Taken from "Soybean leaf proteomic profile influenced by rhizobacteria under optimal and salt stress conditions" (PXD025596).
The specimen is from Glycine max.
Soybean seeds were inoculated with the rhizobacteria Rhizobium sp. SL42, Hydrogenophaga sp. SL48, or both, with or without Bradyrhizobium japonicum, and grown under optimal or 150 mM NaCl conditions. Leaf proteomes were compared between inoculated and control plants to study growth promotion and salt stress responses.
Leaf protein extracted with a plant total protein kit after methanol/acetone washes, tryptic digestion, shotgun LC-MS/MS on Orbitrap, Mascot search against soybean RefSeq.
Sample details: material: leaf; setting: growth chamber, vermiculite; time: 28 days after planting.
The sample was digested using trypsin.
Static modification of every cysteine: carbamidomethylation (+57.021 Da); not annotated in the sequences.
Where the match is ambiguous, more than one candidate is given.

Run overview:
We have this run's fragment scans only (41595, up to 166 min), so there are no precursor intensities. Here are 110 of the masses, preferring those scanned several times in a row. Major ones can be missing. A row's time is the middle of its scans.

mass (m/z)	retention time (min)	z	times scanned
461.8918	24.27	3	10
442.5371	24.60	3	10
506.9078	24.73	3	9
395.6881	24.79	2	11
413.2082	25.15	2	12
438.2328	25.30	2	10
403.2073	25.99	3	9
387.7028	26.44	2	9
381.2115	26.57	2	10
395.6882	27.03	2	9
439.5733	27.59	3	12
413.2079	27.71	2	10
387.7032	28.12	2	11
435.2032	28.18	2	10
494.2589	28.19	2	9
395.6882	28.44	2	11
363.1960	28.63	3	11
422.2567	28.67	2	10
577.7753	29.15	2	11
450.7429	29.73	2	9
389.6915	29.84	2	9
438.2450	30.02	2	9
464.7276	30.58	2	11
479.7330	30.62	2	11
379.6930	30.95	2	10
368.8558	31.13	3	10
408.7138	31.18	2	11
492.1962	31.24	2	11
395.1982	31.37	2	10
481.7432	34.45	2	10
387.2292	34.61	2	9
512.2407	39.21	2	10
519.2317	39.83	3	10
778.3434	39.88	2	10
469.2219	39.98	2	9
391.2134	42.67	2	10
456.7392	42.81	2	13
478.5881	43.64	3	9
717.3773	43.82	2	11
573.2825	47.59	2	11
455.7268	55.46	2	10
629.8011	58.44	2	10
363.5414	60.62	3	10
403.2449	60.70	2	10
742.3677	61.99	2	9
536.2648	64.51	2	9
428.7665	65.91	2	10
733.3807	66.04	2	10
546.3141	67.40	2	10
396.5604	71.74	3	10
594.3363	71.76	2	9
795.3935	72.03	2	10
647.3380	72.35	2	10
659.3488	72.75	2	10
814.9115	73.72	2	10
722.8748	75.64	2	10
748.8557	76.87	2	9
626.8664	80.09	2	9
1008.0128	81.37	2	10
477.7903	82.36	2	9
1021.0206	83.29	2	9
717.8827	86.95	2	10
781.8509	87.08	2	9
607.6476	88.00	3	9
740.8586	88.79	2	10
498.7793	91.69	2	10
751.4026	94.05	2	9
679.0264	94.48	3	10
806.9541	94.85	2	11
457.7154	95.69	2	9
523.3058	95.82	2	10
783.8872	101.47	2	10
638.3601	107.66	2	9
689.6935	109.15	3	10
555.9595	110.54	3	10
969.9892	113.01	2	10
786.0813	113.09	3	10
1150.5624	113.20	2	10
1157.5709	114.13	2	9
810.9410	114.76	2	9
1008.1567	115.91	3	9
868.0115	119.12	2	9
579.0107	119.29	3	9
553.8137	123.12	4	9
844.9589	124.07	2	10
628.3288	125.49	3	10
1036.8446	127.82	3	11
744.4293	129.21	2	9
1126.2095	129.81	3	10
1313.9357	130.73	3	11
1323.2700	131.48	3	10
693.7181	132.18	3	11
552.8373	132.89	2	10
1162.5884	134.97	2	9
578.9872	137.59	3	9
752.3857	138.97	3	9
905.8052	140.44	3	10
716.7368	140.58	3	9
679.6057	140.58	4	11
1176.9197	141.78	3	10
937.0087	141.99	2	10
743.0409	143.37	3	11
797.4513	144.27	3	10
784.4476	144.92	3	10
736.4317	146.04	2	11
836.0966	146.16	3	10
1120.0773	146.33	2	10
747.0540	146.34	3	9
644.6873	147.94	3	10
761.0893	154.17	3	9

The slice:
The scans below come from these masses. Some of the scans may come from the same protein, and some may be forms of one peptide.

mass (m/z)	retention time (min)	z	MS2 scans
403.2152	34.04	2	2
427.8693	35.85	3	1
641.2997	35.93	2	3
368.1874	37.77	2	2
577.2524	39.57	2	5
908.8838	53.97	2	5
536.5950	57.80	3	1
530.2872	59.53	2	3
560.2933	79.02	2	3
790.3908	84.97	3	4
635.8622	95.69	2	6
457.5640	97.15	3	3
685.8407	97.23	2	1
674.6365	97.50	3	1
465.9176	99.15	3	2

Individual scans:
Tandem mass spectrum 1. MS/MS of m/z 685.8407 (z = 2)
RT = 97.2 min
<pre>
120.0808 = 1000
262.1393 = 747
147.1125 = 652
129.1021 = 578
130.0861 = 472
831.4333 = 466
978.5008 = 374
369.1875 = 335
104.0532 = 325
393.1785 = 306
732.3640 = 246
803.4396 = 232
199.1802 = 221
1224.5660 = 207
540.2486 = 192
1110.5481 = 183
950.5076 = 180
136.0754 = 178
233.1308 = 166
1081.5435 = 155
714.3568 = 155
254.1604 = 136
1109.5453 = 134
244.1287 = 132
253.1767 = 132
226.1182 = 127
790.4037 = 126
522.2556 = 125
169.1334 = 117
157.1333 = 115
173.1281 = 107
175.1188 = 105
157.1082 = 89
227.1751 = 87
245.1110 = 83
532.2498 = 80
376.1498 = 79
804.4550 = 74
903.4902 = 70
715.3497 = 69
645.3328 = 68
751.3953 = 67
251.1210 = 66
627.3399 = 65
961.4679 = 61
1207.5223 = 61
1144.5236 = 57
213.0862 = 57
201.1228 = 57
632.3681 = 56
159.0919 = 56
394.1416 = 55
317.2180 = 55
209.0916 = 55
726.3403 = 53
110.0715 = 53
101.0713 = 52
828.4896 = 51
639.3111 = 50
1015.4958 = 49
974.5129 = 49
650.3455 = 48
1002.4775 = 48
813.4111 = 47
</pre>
Likeliest peptide: RPDYISVFMDK (99%)
Protein: Superoxide dismutase (SODB2, I1LCI3)
Marked peaks: M immonium = 104.0532; F immonium = 120.0808; y(1)-H2O = 129.1021; y(1)-NH3 = 130.0861; Y immonium = 136.0754; y(1) = 147.1125; int. IS-CO = 173.1281; int. IS = 201.1228; int. PD = 213.0862; y(2)-H2O = 244.1287; y(2)-NH3 = 245.1110; b(2) = 254.1604; y(2) = 262.1393; b(3) = 369.1875; y(3)-NH3 = 376.1498; y(3) = 393.1785; int. FMD = 394.1416; b(4) = 532.2498; y(4) = 540.2486; y(5) = 639.3111; b(5) = 645.3328; b(6)-H2O = 714.3568; y(6) = 726.3403; b(6) = 732.3640; a(7) = 803.4396; b(7) = 831.4333; a(8) = 950.5076; b(8)-NH3 = 961.4679; b(8) = 978.5008; a(9) = 1081.5435; b(9) = 1109.5453; b(9) iso1 = 1110.5481; b(10) = 1224.5660

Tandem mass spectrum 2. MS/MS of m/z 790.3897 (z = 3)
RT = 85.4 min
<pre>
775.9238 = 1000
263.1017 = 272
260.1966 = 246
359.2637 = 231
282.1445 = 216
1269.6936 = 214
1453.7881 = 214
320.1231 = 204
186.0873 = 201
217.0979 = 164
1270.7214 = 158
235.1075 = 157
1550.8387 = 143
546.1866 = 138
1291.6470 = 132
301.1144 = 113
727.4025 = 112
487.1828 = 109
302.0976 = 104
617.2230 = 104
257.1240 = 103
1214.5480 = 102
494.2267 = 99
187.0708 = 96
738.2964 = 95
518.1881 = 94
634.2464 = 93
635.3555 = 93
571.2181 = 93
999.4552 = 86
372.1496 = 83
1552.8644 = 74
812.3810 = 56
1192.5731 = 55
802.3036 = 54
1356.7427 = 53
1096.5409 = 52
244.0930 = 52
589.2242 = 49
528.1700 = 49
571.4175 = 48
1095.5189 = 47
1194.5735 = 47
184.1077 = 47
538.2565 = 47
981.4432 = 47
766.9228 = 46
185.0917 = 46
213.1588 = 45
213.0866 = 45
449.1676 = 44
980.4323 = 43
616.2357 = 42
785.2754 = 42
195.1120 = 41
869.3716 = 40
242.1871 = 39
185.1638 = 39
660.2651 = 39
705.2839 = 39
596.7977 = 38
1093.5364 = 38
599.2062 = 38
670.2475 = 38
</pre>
Likeliest peptide: FDGENAANPPSPDEDNKLVVLK (99%)
Protein: Superoxide dismutase (SODB2, I1LCI3)
Marked peaks: int. PS = 185.0917; int. LV-CO = 185.1638; int. NA = 186.0873; int. GE = 187.0708; int. PP = 195.1120; int. PD = 213.0866; int. LV = 213.1588; a(2) = 235.1075; y(2)-H2O = 242.1871; int. EN = 244.0930; int. NAA = 257.1240; y(2) = 260.1966; b(2) = 263.1017; int. PPS = 282.1445; int. GEN = 301.1144; int. DGE = 302.0976; b(3) = 320.1231; y(3) = 359.2637; int. GENA = 372.1496; b(4) = 449.1676; int. PPSPD = 494.2267; b(5)-NH3 = 546.1866; y(5) = 571.4175; b(6)-H2O = 616.2357; b(6)-NH3 = 617.2230; b(6) = 634.2464; y(11)++ = 635.3555; b(7) = 705.2839; y(13)++ = 727.4025; y(14)-H2O++ = 766.9228; y(14)++ = 775.9238; b(8)-NH3 = 802.3036; y(11) = 1269.6936; y(12) = 1356.7427; y(13) = 1453.7881; y(14) = 1550.8387

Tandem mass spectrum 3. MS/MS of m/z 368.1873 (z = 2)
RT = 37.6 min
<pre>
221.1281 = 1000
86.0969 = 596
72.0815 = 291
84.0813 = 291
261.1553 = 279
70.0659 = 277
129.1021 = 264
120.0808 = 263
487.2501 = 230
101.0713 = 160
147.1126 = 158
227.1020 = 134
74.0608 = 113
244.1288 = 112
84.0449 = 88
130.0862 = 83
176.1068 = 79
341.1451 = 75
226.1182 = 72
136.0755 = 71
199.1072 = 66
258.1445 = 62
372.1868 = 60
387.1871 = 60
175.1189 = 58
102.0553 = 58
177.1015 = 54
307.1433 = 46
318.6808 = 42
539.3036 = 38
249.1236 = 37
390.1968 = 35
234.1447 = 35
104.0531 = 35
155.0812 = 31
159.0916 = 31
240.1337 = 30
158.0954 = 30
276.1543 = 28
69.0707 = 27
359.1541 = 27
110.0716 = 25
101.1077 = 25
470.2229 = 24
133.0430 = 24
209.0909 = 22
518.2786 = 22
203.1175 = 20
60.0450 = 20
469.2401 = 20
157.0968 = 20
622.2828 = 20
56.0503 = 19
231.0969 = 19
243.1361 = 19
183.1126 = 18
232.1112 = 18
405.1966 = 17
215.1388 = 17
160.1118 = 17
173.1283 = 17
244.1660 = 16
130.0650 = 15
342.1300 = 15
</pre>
Likeliest peptide: no confident match

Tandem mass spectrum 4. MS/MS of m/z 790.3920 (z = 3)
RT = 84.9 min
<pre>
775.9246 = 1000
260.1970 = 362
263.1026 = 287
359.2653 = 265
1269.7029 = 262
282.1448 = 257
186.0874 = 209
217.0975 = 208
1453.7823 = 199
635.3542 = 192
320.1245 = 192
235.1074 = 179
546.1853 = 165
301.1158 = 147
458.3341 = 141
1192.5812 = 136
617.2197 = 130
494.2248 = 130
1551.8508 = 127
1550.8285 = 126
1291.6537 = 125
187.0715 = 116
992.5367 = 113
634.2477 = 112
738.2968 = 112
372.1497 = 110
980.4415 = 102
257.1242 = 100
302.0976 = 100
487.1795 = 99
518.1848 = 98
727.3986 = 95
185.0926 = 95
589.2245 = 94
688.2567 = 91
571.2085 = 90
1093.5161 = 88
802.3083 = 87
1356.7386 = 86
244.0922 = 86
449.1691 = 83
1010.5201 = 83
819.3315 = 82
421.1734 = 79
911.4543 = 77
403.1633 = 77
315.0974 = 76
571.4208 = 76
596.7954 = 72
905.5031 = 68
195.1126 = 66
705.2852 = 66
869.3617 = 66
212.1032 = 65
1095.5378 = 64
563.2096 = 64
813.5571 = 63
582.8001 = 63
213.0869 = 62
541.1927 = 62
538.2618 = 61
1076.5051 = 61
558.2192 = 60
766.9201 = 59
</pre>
Same precursor as scan 2 and at about the same time. The peaks in common include scan 2's y(3), y(5), y(11), y(11)++, y(12), y(13), y(13)++ and y(14)++.
Likeliest peptide: FDGENAANPPSPDEDNKLVVLK (99%)
Protein: Superoxide dismutase (SODB2, I1LCI3)
Marked peaks: int. PS = 185.0926; int. NA = 186.0874; int. GE = 187.0715; int. PP = 195.1126; int. NP = 212.1032; int. PD = 213.0869; a(2) = 235.1074; int. EN = 244.0922; int. NAA = 257.1242; y(2) = 260.1970; b(2) = 263.1026; int. PPS = 282.1448; int. GEN = 301.1158; int. DGE = 302.0976; b(3) = 320.1245; y(3) = 359.2653; int. GENA = 372.1497; a(4) = 421.1734; b(4) = 449.1691; y(4) = 458.3341; int. PPSPD = 494.2248; b(5)-NH3 = 546.1853; b(5) = 563.2096; y(5) = 571.4208; b(6)-NH3 = 617.2197; b(6) = 634.2477; y(11)++ = 635.3542; b(7)-NH3 = 688.2567; b(7) = 705.2852; y(13)++ = 727.3986; y(14)-H2O++ = 766.9201; y(14)++ = 775.9246; b(8)-NH3 = 802.3083; y(7) = 813.5571; b(8) = 819.3315; y(11) = 1269.7029; y(12) = 1356.7386; y(13) = 1453.7823

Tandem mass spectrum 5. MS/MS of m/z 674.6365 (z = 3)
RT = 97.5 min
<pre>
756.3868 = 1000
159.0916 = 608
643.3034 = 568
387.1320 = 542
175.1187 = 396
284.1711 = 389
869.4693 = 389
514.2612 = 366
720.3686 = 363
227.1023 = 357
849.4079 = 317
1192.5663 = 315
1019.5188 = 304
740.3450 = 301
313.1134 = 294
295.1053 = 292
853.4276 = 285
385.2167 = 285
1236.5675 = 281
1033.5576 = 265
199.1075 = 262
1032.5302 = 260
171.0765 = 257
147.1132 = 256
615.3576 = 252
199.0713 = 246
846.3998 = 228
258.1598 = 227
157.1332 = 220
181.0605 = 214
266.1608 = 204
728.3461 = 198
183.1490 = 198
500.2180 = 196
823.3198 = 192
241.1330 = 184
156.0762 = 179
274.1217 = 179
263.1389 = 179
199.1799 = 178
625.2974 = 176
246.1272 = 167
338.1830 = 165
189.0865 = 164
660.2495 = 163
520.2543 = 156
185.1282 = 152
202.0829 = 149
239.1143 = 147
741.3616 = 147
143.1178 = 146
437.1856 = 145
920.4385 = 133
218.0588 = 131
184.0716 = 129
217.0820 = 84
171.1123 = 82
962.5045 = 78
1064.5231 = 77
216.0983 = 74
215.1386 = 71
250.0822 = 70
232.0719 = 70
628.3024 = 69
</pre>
Likeliest peptide: ESNPECLCYIIEETHK (99%)
Protein: Bifunctional inhibitor/plant lipid transfer protein/seed storage helical domain-containing protein (GLYMA_11G251100, I1LN74)
Marked peaks: y(1) = 147.1132; a(2) = 189.0865; b(2)-H2O = 199.0713; b(2) = 217.0820; y(2)-H2O = 266.1608; y(2) = 284.1711; b(3)-H2O = 313.1134; y(3) = 385.2167; int. PEC = 387.1320; int. LCY = 437.1856; int. PECL = 500.2180; y(4) = 514.2612; y(5)-H2O = 625.2974; y(5) = 643.3034; int. PECLC = 660.2495; y(6) = 756.3868; y(13)++ = 846.3998; y(7) = 869.4693; y(8) = 1032.5302; y(9) = 1192.5663

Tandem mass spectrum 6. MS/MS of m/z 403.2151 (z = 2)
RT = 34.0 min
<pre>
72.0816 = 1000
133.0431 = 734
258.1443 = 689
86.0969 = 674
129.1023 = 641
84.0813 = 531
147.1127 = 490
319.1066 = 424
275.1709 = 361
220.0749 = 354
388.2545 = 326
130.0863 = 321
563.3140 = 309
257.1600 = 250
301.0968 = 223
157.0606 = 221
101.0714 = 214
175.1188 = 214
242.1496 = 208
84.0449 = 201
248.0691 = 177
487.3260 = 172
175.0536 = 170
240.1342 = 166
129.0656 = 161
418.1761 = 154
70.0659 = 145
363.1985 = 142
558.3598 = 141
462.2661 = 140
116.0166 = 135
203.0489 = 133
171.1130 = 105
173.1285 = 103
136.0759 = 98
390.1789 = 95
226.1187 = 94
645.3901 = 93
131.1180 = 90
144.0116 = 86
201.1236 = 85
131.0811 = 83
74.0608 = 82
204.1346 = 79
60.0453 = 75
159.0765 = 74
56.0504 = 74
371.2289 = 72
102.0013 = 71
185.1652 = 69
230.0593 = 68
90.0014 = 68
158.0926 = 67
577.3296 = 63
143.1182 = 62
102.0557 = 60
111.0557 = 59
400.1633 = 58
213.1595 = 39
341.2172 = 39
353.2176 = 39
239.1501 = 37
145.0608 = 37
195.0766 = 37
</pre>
Likeliest peptide: CSAVIQK (99%)
Protein: Bifunctional inhibitor/plant lipid transfer protein/seed storage helical domain-containing protein (GLYMA_11G251100, I1LN74)
Marked peaks: S immonium = 60.0453; V immonium = 72.0816; Q-NH3 immonium = 84.0449; K-NH3 immonium = 84.0813; L/I immonium = 86.0969; Q immonium = 101.0714; y(1)-H2O = 129.1023; y(1)-NH3 = 130.0863; int. SA-CO = 131.0811; a(1) = 133.0431; int. AV-CO = 143.1182; y(1) = 147.1127; int. SA = 159.0765; int. AV = 171.1130; int. VI-CO = 185.1652; int. VI = 213.1595; a(2) = 220.0749; b(2)-H2O = 230.0593; int. IQ = 242.1496; b(2) = 248.0691; y(2)-H2O = 257.1600; y(2)-NH3 = 258.1443; y(2) = 275.1709; b(3)-H2O = 301.0968; b(3) = 319.1066; int. VIQ = 341.2172; y(3)-NH3 = 371.2289; y(3) = 388.2545; a(4) = 390.1789; b(4)-H2O = 400.1633; b(4) = 418.1761; y(4) = 487.3260; y(5) = 558.3598; y(6) = 645.3901

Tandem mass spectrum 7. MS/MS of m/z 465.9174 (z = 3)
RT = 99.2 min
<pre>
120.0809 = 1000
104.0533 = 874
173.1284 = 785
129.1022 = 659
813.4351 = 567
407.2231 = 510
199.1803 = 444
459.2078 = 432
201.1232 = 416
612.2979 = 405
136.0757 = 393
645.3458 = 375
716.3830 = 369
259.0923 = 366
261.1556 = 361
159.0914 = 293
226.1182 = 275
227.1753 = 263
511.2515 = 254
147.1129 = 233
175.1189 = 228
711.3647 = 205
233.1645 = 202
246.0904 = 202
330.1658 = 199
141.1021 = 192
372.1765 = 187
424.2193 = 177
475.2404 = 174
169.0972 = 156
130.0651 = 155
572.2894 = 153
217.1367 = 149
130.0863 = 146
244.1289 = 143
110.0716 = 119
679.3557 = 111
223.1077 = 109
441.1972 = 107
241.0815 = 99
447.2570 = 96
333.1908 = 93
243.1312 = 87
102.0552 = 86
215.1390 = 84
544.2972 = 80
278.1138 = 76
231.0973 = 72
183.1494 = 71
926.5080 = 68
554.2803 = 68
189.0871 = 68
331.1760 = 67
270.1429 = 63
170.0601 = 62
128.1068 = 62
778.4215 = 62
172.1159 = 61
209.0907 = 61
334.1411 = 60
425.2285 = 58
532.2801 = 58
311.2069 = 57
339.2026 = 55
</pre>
Likeliest peptide: SLEEIIVTSYNK (99%)
Protein: Superoxide dismutase (SODB2, I1LCI3)
Marked peaks: E immonium = 102.0552; y(1)-H2O = 129.1022; y(1)-NH3 = 130.0863; Y immonium = 136.0757; y(1) = 147.1129; a(2) = 173.1284; b(2) = 201.1232; y(2)-NH3 = 244.1289; y(2) = 261.1556; b(3) = 330.1658; int. LEE = 372.1765; y(3) = 424.2193; b(4)-H2O = 441.1972; b(4) = 459.2078; y(4) = 511.2515; a(5) = 544.2972; b(5)-H2O = 554.2803; b(5) = 572.2894; y(5) = 612.2979; y(6) = 711.3647

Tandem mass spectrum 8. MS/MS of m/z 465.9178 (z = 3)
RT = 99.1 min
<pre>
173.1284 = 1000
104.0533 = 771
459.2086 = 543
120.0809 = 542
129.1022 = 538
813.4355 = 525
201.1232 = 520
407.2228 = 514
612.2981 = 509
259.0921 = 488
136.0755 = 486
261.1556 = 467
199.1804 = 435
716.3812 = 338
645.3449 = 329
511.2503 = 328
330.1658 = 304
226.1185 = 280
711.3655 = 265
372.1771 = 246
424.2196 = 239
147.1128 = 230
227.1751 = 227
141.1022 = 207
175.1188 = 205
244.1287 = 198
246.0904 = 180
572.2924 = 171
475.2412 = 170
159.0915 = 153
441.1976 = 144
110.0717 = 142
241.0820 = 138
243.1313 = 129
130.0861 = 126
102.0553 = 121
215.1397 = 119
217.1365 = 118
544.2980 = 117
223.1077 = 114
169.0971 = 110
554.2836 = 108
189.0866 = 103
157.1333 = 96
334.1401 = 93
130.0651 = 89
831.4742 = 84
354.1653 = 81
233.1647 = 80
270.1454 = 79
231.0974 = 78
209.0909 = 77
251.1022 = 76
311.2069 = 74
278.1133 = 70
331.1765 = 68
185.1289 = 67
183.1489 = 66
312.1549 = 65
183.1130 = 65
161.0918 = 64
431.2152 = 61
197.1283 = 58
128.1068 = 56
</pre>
The same precursor as scan 7 and at about the same time. Shared peaks include scan 7's b(4), b(5), y(1), y(2), y(3), y(4), y(5) and y(6).
Likeliest peptide: SLEEIIVTSYNK (99%)
Protein: Superoxide dismutase (SODB2, I1LCI3)
Marked peaks: E immonium = 102.0553; y(1)-H2O = 129.1022; y(1)-NH3 = 130.0861; Y immonium = 136.0755; y(1) = 147.1128; a(2) = 173.1284; b(2)-H2O = 183.1130; b(2) = 201.1232; y(2)-NH3 = 244.1287; y(2) = 261.1556; b(3)-H2O = 312.1549; b(3) = 330.1658; int. LEE-H2O = 354.1653; int. LEE = 372.1771; y(3) = 424.2196; a(4) = 431.2152; b(4)-H2O = 441.1976; b(4) = 459.2086; y(4) = 511.2503; a(5) = 544.2980; b(5)-H2O = 554.2836; b(5) = 572.2924; y(5) = 612.2981; y(6) = 711.3655

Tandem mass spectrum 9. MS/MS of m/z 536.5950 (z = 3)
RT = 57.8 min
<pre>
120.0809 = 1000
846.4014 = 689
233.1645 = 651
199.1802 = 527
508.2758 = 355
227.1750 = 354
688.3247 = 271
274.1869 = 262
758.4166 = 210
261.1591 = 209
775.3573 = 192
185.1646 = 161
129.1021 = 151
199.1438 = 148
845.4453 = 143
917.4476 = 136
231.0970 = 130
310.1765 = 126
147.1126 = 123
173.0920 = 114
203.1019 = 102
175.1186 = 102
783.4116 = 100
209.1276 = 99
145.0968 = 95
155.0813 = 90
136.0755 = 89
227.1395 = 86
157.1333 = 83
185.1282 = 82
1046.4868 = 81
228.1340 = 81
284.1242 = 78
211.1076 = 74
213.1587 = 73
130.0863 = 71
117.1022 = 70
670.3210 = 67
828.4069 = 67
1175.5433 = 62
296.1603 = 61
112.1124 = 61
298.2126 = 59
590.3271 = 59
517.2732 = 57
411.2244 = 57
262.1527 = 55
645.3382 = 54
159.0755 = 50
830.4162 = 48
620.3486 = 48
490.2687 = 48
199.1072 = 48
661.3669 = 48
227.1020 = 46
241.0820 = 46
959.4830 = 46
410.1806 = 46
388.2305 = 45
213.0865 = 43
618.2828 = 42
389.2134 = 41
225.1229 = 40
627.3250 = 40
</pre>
Likeliest peptide: FLATEESNAHPTYK (99%)
Protein: Nitronate monooxygenase domain-containing protein (LOC100785537, K7L7D2)
Marked peaks: F immonium = 120.0809; y(1)-H2O = 129.1021; y(1)-NH3 = 130.0863; Y immonium = 136.0755; y(1) = 147.1126; a(2) = 233.1645; b(2) = 261.1591; y(2) = 310.1765; int. SNAH = 410.1806; y(3) = 411.2244; y(4)-H2O = 490.2687; y(4) = 508.2758; y(5)-H2O = 627.3250; y(5) = 645.3382; y(7) = 830.4162; y(8) = 917.4476; y(9) = 1046.4868; y(10) = 1175.5433
Probably co-isolated: LLASPSDDVR [z=2] - y(1) = 175.1186; b(2) = 227.1750; y(2) = 274.1869; b(3) = 298.2126; y(3) = 389.2134; y(6) = 688.3247; y(7) = 775.3573; y(8) = 846.4014; y(9) = 959.4830

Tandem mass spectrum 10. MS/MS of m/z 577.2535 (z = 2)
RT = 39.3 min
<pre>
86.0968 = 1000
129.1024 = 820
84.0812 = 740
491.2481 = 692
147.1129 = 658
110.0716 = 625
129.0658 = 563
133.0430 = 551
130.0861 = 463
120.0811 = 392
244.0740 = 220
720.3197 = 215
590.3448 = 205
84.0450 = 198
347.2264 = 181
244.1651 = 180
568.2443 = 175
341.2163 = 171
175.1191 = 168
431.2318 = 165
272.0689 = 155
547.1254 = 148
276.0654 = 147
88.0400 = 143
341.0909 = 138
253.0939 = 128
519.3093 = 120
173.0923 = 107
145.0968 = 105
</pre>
Likeliest peptide: QCCDAATSIK (90%)
Protein: Bifunctional inhibitor/plant lipid transfer protein/seed storage helical domain-containing protein (GLYMA_11G251100, I1LN74)
Marked peaks: Q-NH3 immonium = 84.0450; K-NH3 immonium = 84.0812; L/I immonium = 86.0968; D immonium = 88.0400; y(1)-H2O = 129.1024; y(1)-NH3 = 130.0861; C(cam) immonium = 133.0430; y(1) = 147.1129; b(2)-NH3 = 272.0689; y(3) = 347.2264; y(5) = 519.3093; b(4)-NH3 = 547.1254; precursor-H2O++ = 568.2443; y(6) = 590.3448

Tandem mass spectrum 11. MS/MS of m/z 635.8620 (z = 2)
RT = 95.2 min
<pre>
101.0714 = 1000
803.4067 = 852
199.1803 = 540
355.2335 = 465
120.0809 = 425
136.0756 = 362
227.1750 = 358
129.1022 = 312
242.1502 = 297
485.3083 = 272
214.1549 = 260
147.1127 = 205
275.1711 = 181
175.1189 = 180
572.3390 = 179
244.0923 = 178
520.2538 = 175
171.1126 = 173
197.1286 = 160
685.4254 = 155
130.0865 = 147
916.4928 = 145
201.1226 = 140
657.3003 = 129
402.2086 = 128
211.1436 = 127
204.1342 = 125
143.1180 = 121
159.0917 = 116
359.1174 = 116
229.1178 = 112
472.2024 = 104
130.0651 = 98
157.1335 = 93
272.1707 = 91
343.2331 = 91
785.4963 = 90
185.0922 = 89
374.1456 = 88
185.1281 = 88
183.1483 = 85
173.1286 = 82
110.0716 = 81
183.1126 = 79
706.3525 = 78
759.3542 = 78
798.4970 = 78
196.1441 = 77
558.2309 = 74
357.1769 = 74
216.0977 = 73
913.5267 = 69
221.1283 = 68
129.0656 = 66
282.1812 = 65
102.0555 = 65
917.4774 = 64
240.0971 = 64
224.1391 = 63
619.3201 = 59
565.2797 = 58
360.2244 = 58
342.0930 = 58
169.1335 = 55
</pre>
Likeliest peptide: LLQLPSVCNVK (99%)
Protein: Bifunctional inhibitor/plant lipid transfer protein/seed storage helical domain-containing protein (GLYMA_11G251100, I1LN74)
Marked peaks: Q immonium = 101.0714; y(1)-H2O = 129.1022; y(1)-NH3 = 130.0865; y(1) = 147.1127; a(2) = 199.1803; b(2) = 227.1750; b(3) = 355.2335; y(3) = 360.2244; int. VCN = 374.1456; y(7)++ = 402.2086; y(4) = 520.2538; int. PSVCN = 558.2309; y(5) = 619.3201; int. PSVCNV = 657.3003; y(6) = 706.3525; y(7) = 803.4067; y(8) = 916.4928
Probably co-isolated: LDQDILSPLAGK [z=2] - y(2) = 204.1342; b(2) = 229.1178; y(3) = 275.1711; b(3) = 357.1769; b(4) = 472.2024; y(5) = 485.3083; y(6) = 572.3390; y(7) = 685.4254

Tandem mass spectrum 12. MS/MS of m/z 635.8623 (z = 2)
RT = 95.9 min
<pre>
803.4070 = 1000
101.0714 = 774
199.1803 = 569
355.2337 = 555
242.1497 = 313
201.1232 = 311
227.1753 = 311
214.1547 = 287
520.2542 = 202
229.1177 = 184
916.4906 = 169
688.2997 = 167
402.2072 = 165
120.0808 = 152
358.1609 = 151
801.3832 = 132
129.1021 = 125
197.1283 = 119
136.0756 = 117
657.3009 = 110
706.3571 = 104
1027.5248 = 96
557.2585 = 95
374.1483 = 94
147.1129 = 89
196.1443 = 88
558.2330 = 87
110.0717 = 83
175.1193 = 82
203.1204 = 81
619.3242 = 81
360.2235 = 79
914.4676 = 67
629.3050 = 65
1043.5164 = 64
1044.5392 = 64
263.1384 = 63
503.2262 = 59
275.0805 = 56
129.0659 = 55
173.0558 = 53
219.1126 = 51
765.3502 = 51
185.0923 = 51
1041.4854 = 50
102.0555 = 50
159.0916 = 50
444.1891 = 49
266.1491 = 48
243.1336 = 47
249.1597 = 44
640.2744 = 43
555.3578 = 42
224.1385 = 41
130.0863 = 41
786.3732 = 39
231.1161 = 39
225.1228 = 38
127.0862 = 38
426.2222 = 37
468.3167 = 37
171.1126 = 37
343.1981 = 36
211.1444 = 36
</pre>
The same precursor as scan 11. Shared peaks include scan 11's y(1), y(3), y(4), y(5), y(6), y(7), y(7)++ and y(8).
Likeliest peptide: LLQLPSVCNVK (99%)
Protein: Bifunctional inhibitor/plant lipid transfer protein/seed storage helical domain-containing protein (GLYMA_11G251100, I1LN74)
Marked peaks: Q immonium = 101.0714; y(1)-H2O = 129.1021; y(1)-NH3 = 130.0863; y(1) = 147.1129; int. PS = 185.0923; a(2) = 199.1803; int. LP = 211.1444; int. LQ-CO = 214.1547; b(2) = 227.1753; int. LQ = 242.1497; int. CN = 275.0805; y(3)-NH3 = 343.1981; b(3) = 355.2337; y(3) = 360.2235; int. VCN = 374.1483; y(7)++ = 402.2072; int. PSVC = 444.1891; b(4) = 468.3167; y(4)-NH3 = 503.2262; y(4) = 520.2542; int. PSVCN = 558.2330; y(5) = 619.3242; int. PSVCNV = 657.3009; y(6) = 706.3571; y(7)-NH3 = 786.3732; y(7) = 803.4070; y(8) = 916.4906; y(9)-NH3 = 1027.5248
Probably co-isolated: DLELLMMHNR [z=2] - y(1) = 175.1193; b(2) = 229.1177; b(3) = 358.1609; y(3) = 426.2222; y(4) = 557.2585; y(5) = 688.2997; y(6) = 801.3832; y(7) = 914.4676; y(8) = 1043.5164

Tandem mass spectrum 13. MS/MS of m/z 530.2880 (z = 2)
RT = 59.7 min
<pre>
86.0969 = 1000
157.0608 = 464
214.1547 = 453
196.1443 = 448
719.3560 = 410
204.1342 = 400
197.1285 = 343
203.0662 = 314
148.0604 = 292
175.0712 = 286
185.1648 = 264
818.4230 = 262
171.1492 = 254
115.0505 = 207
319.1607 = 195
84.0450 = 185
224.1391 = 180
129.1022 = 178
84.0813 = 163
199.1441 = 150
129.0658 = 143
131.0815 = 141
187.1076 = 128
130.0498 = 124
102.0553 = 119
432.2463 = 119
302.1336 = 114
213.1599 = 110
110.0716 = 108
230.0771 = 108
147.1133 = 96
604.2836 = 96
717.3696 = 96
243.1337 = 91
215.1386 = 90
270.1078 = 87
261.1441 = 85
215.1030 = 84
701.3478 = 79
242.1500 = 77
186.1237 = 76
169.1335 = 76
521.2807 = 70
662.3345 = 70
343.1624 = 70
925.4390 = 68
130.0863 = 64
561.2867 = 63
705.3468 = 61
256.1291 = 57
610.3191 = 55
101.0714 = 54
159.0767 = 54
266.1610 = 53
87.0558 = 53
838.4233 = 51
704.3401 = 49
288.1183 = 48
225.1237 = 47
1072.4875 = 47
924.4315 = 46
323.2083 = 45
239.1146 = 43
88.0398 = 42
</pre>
Likeliest peptide: QIVGTELDGK (99%)
Protein: Superoxide dismutase (SODB2, I1LCI3)
Marked peaks: E-H2O immonium = 84.0450; K-NH3 immonium = 84.0813; L/I immonium = 86.0969; D immonium = 88.0398; a(1) = 101.0714; E immonium = 102.0553; y(1)-H2O = 129.1022; y(1)-NH3 = 130.0863; int. GT-CO = 131.0815; y(1) = 147.1133; int. GT = 159.0767; int. IV-CO = 185.1648; y(2)-H2O = 186.1237; y(2)-NH3 = 187.1076; y(2) = 204.1342; int. IV = 213.1599; a(2) = 214.1547; int. EL-CO = 215.1386; b(2)-H2O = 224.1391; b(2)-NH3 = 225.1237; b(2) = 242.1500; int. EL = 243.1337; int. GTE-H2O = 270.1078; int. GTE = 288.1183; y(3)-NH3 = 302.1336; y(3) = 319.1607; b(3)-H2O = 323.2083; y(4) = 432.2463; precursor-H2O++ = 521.2807; y(5) = 561.2867; b(6)-H2O = 610.3191; y(6) = 662.3345; y(7)-H2O = 701.3478; y(7) = 719.3560; y(8) = 818.4230; b(8)-H2O = 838.4233

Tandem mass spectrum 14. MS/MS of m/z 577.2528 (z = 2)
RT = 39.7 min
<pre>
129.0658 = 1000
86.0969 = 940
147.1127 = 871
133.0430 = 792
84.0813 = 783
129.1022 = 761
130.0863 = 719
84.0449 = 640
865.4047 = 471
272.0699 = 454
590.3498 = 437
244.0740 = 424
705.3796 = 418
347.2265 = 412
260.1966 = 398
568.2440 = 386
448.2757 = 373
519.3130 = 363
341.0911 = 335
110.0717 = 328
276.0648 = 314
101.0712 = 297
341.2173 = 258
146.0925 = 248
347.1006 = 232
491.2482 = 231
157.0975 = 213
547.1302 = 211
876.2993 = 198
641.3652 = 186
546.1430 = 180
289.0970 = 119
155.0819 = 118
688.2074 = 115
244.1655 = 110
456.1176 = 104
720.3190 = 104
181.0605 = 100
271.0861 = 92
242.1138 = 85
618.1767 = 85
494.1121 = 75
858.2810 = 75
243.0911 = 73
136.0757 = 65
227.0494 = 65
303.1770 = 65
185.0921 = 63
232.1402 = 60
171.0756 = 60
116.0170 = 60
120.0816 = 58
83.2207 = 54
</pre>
The same precursor as scan 10 and at about the same time. Recurring here: scan 10's y(1), y(3), y(5) and y(6).
Likeliest peptide: QCCDAATSIK (99%)
Protein: Bifunctional inhibitor/plant lipid transfer protein/seed storage helical domain-containing protein (GLYMA_11G251100, I1LN74)
Marked peaks: Q-NH3 immonium = 84.0449; K-NH3 immonium = 84.0813; L/I immonium = 86.0969; a(1) = 101.0712; y(1)-H2O = 129.1022; y(1)-NH3 = 130.0863; C(cam) immonium = 133.0430; y(1) = 147.1127; y(2) = 260.1966; b(2)-H2O = 271.0861; b(2)-NH3 = 272.0699; int. CD = 276.0648; b(2) = 289.0970; int. CDA = 347.1006; y(3) = 347.2265; y(4) = 448.2757; y(5) = 519.3130; b(4)-H2O = 546.1430; b(4)-NH3 = 547.1302; precursor-H2O++ = 568.2440; y(6) = 590.3498; y(7) = 705.3796; y(8) = 865.4047; b(8)-H2O = 876.2993

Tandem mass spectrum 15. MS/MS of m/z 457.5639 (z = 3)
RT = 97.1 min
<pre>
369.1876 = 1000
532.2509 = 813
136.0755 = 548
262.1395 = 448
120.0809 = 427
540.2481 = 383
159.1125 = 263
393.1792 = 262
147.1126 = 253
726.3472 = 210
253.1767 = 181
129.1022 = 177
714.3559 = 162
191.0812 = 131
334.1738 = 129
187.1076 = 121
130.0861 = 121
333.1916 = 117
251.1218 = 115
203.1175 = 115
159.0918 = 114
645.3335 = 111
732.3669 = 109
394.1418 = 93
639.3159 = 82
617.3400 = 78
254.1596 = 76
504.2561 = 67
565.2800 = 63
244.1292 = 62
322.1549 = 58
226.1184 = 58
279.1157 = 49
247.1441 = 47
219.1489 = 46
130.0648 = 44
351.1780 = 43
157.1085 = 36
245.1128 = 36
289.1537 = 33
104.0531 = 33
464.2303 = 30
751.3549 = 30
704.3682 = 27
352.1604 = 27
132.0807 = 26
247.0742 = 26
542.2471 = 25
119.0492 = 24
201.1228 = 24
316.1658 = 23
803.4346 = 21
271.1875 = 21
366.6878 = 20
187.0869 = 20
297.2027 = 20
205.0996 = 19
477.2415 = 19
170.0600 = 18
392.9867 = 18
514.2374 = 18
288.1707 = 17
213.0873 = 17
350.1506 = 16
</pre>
Same neutral mass as scan 1, in a different charge state and at about the same time. Shared peaks include that scan's b(5), b(6), y(1), y(2), y(3), y(4), y(5) and y(6).
Likeliest peptide: RPDYISVFMDK (99%)
Protein: Superoxide dismutase (SODB2, I1LCI3)
Marked peaks: M immonium = 104.0531; F immonium = 120.0809; y(1)-H2O = 129.1022; y(1)-NH3 = 130.0861; Y immonium = 136.0755; y(1) = 147.1126; int. SV-CO = 159.1125; int. SV = 187.1076; int. IS = 201.1228; int. PD = 213.0873; int. VF-CO = 219.1489; y(2)-H2O = 244.1292; y(2)-NH3 = 245.1128; int. MD = 247.0742; int. VF = 247.1441; int. FM-CO = 251.1218; b(2) = 254.1596; y(2) = 262.1395; int. FM = 279.1157; int. SVF-H2O = 316.1658; int. SVF = 334.1738; b(3)-H2O = 351.1780; b(3)-NH3 = 352.1604; b(6)++ = 366.6878; b(3) = 369.1876; y(3) = 393.1792; int. FMD = 394.1418; a(4) = 504.2561; b(4)-H2O = 514.2374; b(4) = 532.2509; y(4) = 540.2481; a(5) = 617.3400; y(5) = 639.3159; b(5) = 645.3335; a(6) = 704.3682; b(6)-H2O = 714.3559; y(6) = 726.3472; b(6) = 732.3669

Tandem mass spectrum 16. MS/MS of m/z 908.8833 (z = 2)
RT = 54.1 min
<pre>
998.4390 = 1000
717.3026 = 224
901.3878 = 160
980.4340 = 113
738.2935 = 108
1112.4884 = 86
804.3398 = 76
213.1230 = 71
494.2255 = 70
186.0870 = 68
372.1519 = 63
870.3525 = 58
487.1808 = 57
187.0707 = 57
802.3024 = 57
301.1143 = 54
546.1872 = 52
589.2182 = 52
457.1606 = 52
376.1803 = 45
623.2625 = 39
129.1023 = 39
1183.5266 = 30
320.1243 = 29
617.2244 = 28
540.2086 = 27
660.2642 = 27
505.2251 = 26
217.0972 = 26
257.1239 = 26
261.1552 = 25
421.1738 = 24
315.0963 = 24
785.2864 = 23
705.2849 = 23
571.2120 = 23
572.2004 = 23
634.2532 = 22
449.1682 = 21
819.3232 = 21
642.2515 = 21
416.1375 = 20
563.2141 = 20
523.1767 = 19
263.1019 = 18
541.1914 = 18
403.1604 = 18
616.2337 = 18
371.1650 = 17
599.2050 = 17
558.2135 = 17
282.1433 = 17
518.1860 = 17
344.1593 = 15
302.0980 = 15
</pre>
Against scan 2, this peptide measures about 552.40 Da lighter. Recurring here: that scan's b(2), b(3), b(4), b(6) and b(7). Moved by the same mass: scan 2's y(11) to 717.3026 (y(6) here), y(12) to 804.3398 (y(7) here), y(13) to 901.3878 (y(8) here), y(14) to 998.4390 (y(9) here).
Likeliest peptide: FDGENAANPPSPDEDNK (99%)
Protein: Superoxide dismutase (SODB2, I1LCI3)
Marked peaks: y(1)-H2O = 129.1023; int. NA = 186.0870; int. GE = 187.0707; int. NAA = 257.1239; y(2) = 261.1552; b(2) = 263.1019; int. PPS = 282.1433; int. GEN = 301.1143; int. DGE = 302.0980; b(3) = 320.1243; int. NAAN = 371.1650; int. GENA = 372.1519; y(3) = 376.1803; a(4) = 421.1738; b(4) = 449.1682; int. PPSPD = 494.2255; y(4) = 505.2251; b(5)-NH3 = 546.1872; b(5) = 563.2141; b(6)-H2O = 616.2337; b(6)-NH3 = 617.2244; int. PPSPDE = 623.2625; b(6) = 634.2532; b(7) = 705.2849; y(6) = 717.3026; b(8)-NH3 = 802.3024; y(7) = 804.3398; b(8) = 819.3232; y(8) = 901.3878; y(9)-H2O = 980.4340; y(9) = 998.4390; y(10) = 1112.4884; y(11) = 1183.5266

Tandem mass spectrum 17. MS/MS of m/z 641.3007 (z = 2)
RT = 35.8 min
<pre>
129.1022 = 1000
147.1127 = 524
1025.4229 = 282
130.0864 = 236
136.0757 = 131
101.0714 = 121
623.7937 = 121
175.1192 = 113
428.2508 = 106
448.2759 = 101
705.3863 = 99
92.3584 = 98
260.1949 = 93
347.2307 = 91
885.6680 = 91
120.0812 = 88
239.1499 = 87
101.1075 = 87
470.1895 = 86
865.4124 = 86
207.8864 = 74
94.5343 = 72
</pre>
Relative to scan 14, the neutral mass is about 128.10 Da heavier. The peaks in common include that scan's y(1), y(2), y(3), y(4), y(7) and y(8).
Likeliest peptide: KQCCDAATSIK (99%)
Protein: Bifunctional inhibitor/plant lipid transfer protein/seed storage helical domain-containing protein (GLYMA_11G251100, I1LN74)
Marked peaks: Q immonium = 101.0714; a(1) = 101.1075; y(1)-H2O = 129.1022; y(1)-NH3 = 130.0864; y(1) = 147.1127; b(2)-H2O = 239.1499; y(2) = 260.1949; y(3) = 347.2307; y(4) = 448.2759; y(7) = 705.3863; y(8) = 865.4124; y(9) = 1025.4229

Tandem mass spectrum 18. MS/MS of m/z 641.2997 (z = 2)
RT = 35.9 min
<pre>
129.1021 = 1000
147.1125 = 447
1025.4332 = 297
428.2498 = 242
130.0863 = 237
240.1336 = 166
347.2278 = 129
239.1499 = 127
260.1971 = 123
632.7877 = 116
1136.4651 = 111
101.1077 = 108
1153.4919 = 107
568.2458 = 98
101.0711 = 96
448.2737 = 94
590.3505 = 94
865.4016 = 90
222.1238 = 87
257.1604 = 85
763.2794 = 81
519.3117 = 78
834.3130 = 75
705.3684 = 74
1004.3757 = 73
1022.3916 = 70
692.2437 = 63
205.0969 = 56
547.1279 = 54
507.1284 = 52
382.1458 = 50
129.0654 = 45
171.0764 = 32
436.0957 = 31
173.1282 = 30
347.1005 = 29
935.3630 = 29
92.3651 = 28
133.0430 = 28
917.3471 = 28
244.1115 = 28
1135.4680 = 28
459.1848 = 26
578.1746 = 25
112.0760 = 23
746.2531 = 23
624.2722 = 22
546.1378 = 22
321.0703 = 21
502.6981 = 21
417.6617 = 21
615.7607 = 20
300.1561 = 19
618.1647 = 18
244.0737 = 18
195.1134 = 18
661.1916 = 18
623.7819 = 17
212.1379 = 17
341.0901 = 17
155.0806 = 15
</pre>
The same precursor as scan 17 and at about the same time. Recurring here: that scan's y(1), y(2), y(3), y(4), y(8) and y(9).
Likeliest peptide: KQCCDAATSIK (99%)
Protein: Bifunctional inhibitor/plant lipid transfer protein/seed storage helical domain-containing protein (GLYMA_11G251100, I1LN74)
Marked peaks: Q immonium = 101.0711; a(1) = 101.1077; y(1)-H2O = 129.1021; y(1)-NH3 = 130.0863; C(cam) immonium = 133.0430; y(1) = 147.1125; b(2)-H2O = 239.1499; b(2)-NH3 = 240.1336; b(2) = 257.1604; y(2) = 260.1971; int. CDA = 347.1005; y(3) = 347.2278; b(6)++ = 382.1458; b(7)++ = 417.6617; int. CCD = 436.0957; y(4) = 448.2737; b(8)-H2O++ = 459.1848; b(9)-H2O++ = 502.6981; int. CCDA = 507.1284; y(5) = 519.3117; b(10)++ = 568.2458; y(6) = 590.3505; precursor-NH3++ = 632.7877; b(5) = 692.2437; y(7) = 705.3684; b(6)-NH3 = 746.2531; b(6) = 763.2794; b(7) = 834.3130; y(8) = 865.4016; b(8)-H2O = 917.3471; b(8) = 935.3630; b(9)-H2O = 1004.3757; b(9) = 1022.3916; y(9) = 1025.4332; b(10) = 1135.4680; y(10)-NH3 = 1136.4651; y(10) = 1153.4919

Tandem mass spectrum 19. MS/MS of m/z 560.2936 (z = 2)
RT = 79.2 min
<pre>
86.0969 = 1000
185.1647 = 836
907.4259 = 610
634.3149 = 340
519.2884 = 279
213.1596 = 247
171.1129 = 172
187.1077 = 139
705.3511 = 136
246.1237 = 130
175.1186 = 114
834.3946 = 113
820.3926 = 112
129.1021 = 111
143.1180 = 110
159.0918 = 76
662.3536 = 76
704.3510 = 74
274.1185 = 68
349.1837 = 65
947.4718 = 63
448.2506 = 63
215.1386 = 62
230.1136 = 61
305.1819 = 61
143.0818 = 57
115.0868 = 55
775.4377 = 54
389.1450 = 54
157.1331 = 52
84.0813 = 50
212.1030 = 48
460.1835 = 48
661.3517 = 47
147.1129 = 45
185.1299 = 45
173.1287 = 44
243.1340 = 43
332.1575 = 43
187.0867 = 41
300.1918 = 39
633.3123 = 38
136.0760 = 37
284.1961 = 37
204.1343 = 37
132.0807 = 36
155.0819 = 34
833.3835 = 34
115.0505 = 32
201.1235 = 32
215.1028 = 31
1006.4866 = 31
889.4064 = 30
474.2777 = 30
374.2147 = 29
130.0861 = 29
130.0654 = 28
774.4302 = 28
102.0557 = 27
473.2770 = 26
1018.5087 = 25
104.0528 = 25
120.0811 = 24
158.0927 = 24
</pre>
Likeliest peptide: LVSWDAVSSR (99%)
Protein: Superoxide dismutase (SODB2, I1LCI3)
Marked peaks: L/I immonium = 86.0969; y(1)-NH3 = 158.0927; W immonium = 159.0918; y(1) = 175.1186; a(2) = 185.1647; int. VS = 187.1077; b(2) = 213.1596; int. SW-CO = 246.1237; int. SW = 274.1185; b(3) = 300.1918; y(3)-NH3 = 332.1575; y(3) = 349.1837; int. SWD = 389.1450; y(4) = 448.2506; int. SWDA = 460.1835; y(5) = 519.2884; y(6) = 634.3149; y(7) = 820.3926; y(8) = 907.4259; y(9) = 1006.4866
Probably co-isolated: VALEACVQAR [z=2] - b(2) = 171.1129; b(3) = 284.1961; y(3) = 374.2147; y(5) = 633.3123; y(6) = 704.3510

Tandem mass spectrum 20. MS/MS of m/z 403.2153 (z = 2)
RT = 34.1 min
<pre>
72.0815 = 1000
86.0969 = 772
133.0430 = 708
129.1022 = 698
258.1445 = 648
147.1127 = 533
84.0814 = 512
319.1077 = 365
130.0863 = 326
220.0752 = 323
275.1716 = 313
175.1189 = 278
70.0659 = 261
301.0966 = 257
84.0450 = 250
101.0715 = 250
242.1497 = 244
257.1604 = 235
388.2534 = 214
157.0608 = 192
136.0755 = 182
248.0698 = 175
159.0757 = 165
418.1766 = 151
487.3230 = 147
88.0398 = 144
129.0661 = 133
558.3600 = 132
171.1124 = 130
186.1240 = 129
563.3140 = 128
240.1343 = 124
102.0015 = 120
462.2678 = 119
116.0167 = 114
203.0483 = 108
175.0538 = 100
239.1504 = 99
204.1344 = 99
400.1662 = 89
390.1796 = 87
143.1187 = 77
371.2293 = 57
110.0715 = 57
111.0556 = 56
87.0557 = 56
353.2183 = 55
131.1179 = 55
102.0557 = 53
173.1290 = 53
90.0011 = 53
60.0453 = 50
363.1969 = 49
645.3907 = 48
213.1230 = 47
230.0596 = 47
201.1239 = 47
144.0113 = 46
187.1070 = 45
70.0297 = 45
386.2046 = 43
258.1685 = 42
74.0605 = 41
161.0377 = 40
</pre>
Same precursor as scan 6 and at about the same time. Shared peaks include that scan's b(3), b(4), y(1), y(2), y(3), y(4), y(5) and y(6).
Likeliest peptide: CSAVIQK (99%)
Protein: Bifunctional inhibitor/plant lipid transfer protein/seed storage helical domain-containing protein (GLYMA_11G251100, I1LN74)
Marked peaks: S immonium = 60.0453; V immonium = 72.0815; Q-NH3 immonium = 84.0450; K-NH3 immonium = 84.0814; L/I immonium = 86.0969; Q immonium = 101.0715; y(1)-H2O = 129.1022; y(1)-NH3 = 130.0863; a(1) = 133.0430; int. AV-CO = 143.1187; y(1) = 147.1127; int. SA = 159.0757; int. AV = 171.1124; a(2) = 220.0752; b(2)-H2O = 230.0596; int. IQ = 242.1497; b(2) = 248.0698; y(2)-H2O = 257.1604; y(2)-NH3 = 258.1445; y(2) = 275.1716; b(3)-H2O = 301.0966; b(3) = 319.1077; y(3)-NH3 = 371.2293; y(3) = 388.2534; a(4) = 390.1796; b(4)-H2O = 400.1662; b(4) = 418.1766; y(4) = 487.3230; y(5) = 558.3600; y(6) = 645.3907

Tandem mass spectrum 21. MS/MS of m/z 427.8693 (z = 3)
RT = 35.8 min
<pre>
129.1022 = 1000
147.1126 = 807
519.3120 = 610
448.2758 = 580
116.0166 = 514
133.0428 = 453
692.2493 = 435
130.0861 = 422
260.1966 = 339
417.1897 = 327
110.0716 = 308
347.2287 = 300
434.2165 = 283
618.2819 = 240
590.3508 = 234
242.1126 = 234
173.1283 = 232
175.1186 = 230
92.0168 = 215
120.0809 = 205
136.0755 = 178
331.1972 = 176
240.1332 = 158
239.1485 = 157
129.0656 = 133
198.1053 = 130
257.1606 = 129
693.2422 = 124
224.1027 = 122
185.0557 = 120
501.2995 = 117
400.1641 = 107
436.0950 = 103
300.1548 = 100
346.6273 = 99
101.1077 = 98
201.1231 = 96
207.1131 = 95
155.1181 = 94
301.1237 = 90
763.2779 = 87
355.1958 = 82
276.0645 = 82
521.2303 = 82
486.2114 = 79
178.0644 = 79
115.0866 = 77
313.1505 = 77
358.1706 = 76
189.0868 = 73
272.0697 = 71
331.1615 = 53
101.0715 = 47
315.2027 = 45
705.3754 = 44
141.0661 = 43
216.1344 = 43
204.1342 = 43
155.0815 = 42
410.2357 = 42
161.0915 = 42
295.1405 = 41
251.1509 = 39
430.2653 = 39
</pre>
Same neutral mass as scan 17, in a different charge state and at about the same time. Shared peaks include that scan's y(1), y(2), y(3), y(4) and y(7).
Likeliest peptide: KQCCDAATSIK (99%)
Protein: Bifunctional inhibitor/plant lipid transfer protein/seed storage helical domain-containing protein (GLYMA_11G251100, I1LN74)
Marked peaks: Q immonium = 101.0715; a(1) = 101.1077; b(2)-H2O++ = 120.0809; y(1)-H2O = 129.1022; y(1)-NH3 = 130.0861; C(cam) immonium = 133.0428; y(1) = 147.1126; int. TS-CO = 161.0915; int. SI-CO = 173.1283; int. TS = 189.0868; int. SI = 201.1231; b(2)-H2O = 239.1485; b(2)-NH3 = 240.1332; b(2) = 257.1606; y(2) = 260.1966; int. CD = 276.0645; int. AATS = 331.1615; b(5)++ = 346.6273; y(3) = 347.2287; b(3)-NH3 = 400.1641; b(3) = 417.1897; y(4)-H2O = 430.2653; int. CCD = 436.0950; y(4) = 448.2758; y(5)-H2O = 501.2995; y(5) = 519.3120; y(6) = 590.3508; b(5) = 692.2493; y(7) = 705.3754; b(6) = 763.2779

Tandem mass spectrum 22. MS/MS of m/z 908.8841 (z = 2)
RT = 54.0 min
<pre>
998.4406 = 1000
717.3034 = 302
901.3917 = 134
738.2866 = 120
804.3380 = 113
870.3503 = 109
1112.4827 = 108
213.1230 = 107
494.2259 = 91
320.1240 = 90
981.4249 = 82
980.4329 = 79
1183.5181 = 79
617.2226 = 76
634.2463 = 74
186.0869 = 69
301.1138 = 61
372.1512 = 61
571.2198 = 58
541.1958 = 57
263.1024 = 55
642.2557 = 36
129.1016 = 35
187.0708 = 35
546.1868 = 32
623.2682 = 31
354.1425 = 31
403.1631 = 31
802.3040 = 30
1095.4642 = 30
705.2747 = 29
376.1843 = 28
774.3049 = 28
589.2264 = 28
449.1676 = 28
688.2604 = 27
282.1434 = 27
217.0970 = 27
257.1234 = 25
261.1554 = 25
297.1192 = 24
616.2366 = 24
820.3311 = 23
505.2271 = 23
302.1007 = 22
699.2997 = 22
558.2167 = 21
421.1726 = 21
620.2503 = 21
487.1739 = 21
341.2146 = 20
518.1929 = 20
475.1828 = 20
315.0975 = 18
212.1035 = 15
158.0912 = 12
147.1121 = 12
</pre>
The same precursor as scan 16 and at about the same time. Recurring here: that scan's y(3), y(4), y(6), y(7), y(8), y(9), y(10) and y(11).
Likeliest peptide: FDGENAANPPSPDEDNK (99%)
Protein: Superoxide dismutase (SODB2, I1LCI3)
Marked peaks: y(1)-H2O = 129.1016; y(1) = 147.1121; int. NA-CO = 158.0912; int. NA = 186.0869; int. GE = 187.0708; int. NP = 212.1035; int. NAA = 257.1234; y(2) = 261.1554; b(2) = 263.1024; int. PPS = 282.1434; int. GEN = 301.1138; int. DGE = 302.1007; b(3) = 320.1240; int. GENA = 372.1512; y(3) = 376.1843; a(4) = 421.1726; b(4) = 449.1676; int. PPSPD = 494.2259; y(4) = 505.2271; b(5)-NH3 = 546.1868; b(6)-H2O = 616.2366; b(6)-NH3 = 617.2226; y(5) = 620.2503; int. PPSPDE = 623.2682; b(6) = 634.2463; b(7)-NH3 = 688.2604; y(6)-H2O = 699.2997; b(7) = 705.2747; y(6) = 717.3034; b(8)-NH3 = 802.3040; y(7) = 804.3380; y(8) = 901.3917; y(9)-H2O = 980.4329; y(9)-NH3 = 981.4249; y(9) = 998.4406; y(10)-NH3 = 1095.4642; y(10) = 1112.4827; y(11) = 1183.5181

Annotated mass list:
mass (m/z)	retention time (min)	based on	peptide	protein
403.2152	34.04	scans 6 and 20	CSAVIQK	Bifunctional inhibitor/plant lipid transfer protein/seed storage helical domain-containing protein (I1LN74)
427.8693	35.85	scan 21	KQCCDAATSIK	Bifunctional inhibitor/plant lipid transfer protein/seed storage helical domain-containing protein (I1LN74)
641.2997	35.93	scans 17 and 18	KQCCDAATSIK	Bifunctional inhibitor/plant lipid transfer protein/seed storage helical domain-containing protein (I1LN74)
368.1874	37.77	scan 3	not assigned	-
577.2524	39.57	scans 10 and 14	QCCDAATSIK	Bifunctional inhibitor/plant lipid transfer protein/seed storage helical domain-containing protein (I1LN74)
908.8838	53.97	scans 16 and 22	FDGENAANPPSPDEDNK	SODB2
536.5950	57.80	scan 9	FLATEESNAHPTYK	Nitronate monooxygenase domain-containing protein (K7L7D2)
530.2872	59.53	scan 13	QIVGTELDGK	SODB2
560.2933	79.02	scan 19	LVSWDAVSSR	SODB2
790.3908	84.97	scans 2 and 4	FDGENAANPPSPDEDNKLVVLK	SODB2
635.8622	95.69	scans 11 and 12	LLQLPSVCNVK	Bifunctional inhibitor/plant lipid transfer protein/seed storage helical domain-containing protein (I1LN74)
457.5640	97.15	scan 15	RPDYISVFMDK	SODB2
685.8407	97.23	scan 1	RPDYISVFMDK	SODB2
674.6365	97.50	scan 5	ESNPECLCYIIEETHK	Bifunctional inhibitor/plant lipid transfer protein/seed storage helical domain-containing protein (I1LN74)
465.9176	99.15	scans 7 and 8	SLEEIIVTSYNK	SODB2

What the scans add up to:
- Scans 1, 2, 4, 7, 8, 13, 15, 16, 19 and 22: 6 peptides of Superoxide dismutase (SODB2, I1LCI3). These scans cover residues 67-88, 163-184 and 218-238 of its 244 residues.
- Scans 5, 6, 10, 11, 12, 14, 17, 18, 20 and 21: 5 peptides of Bifunctional inhibitor/plant lipid transfer protein/seed storage helical domain-containing protein (GLYMA_11G251100, I1LN74). These scans cover residues 39-45, 62-88 and 103-113 of its 199 residues.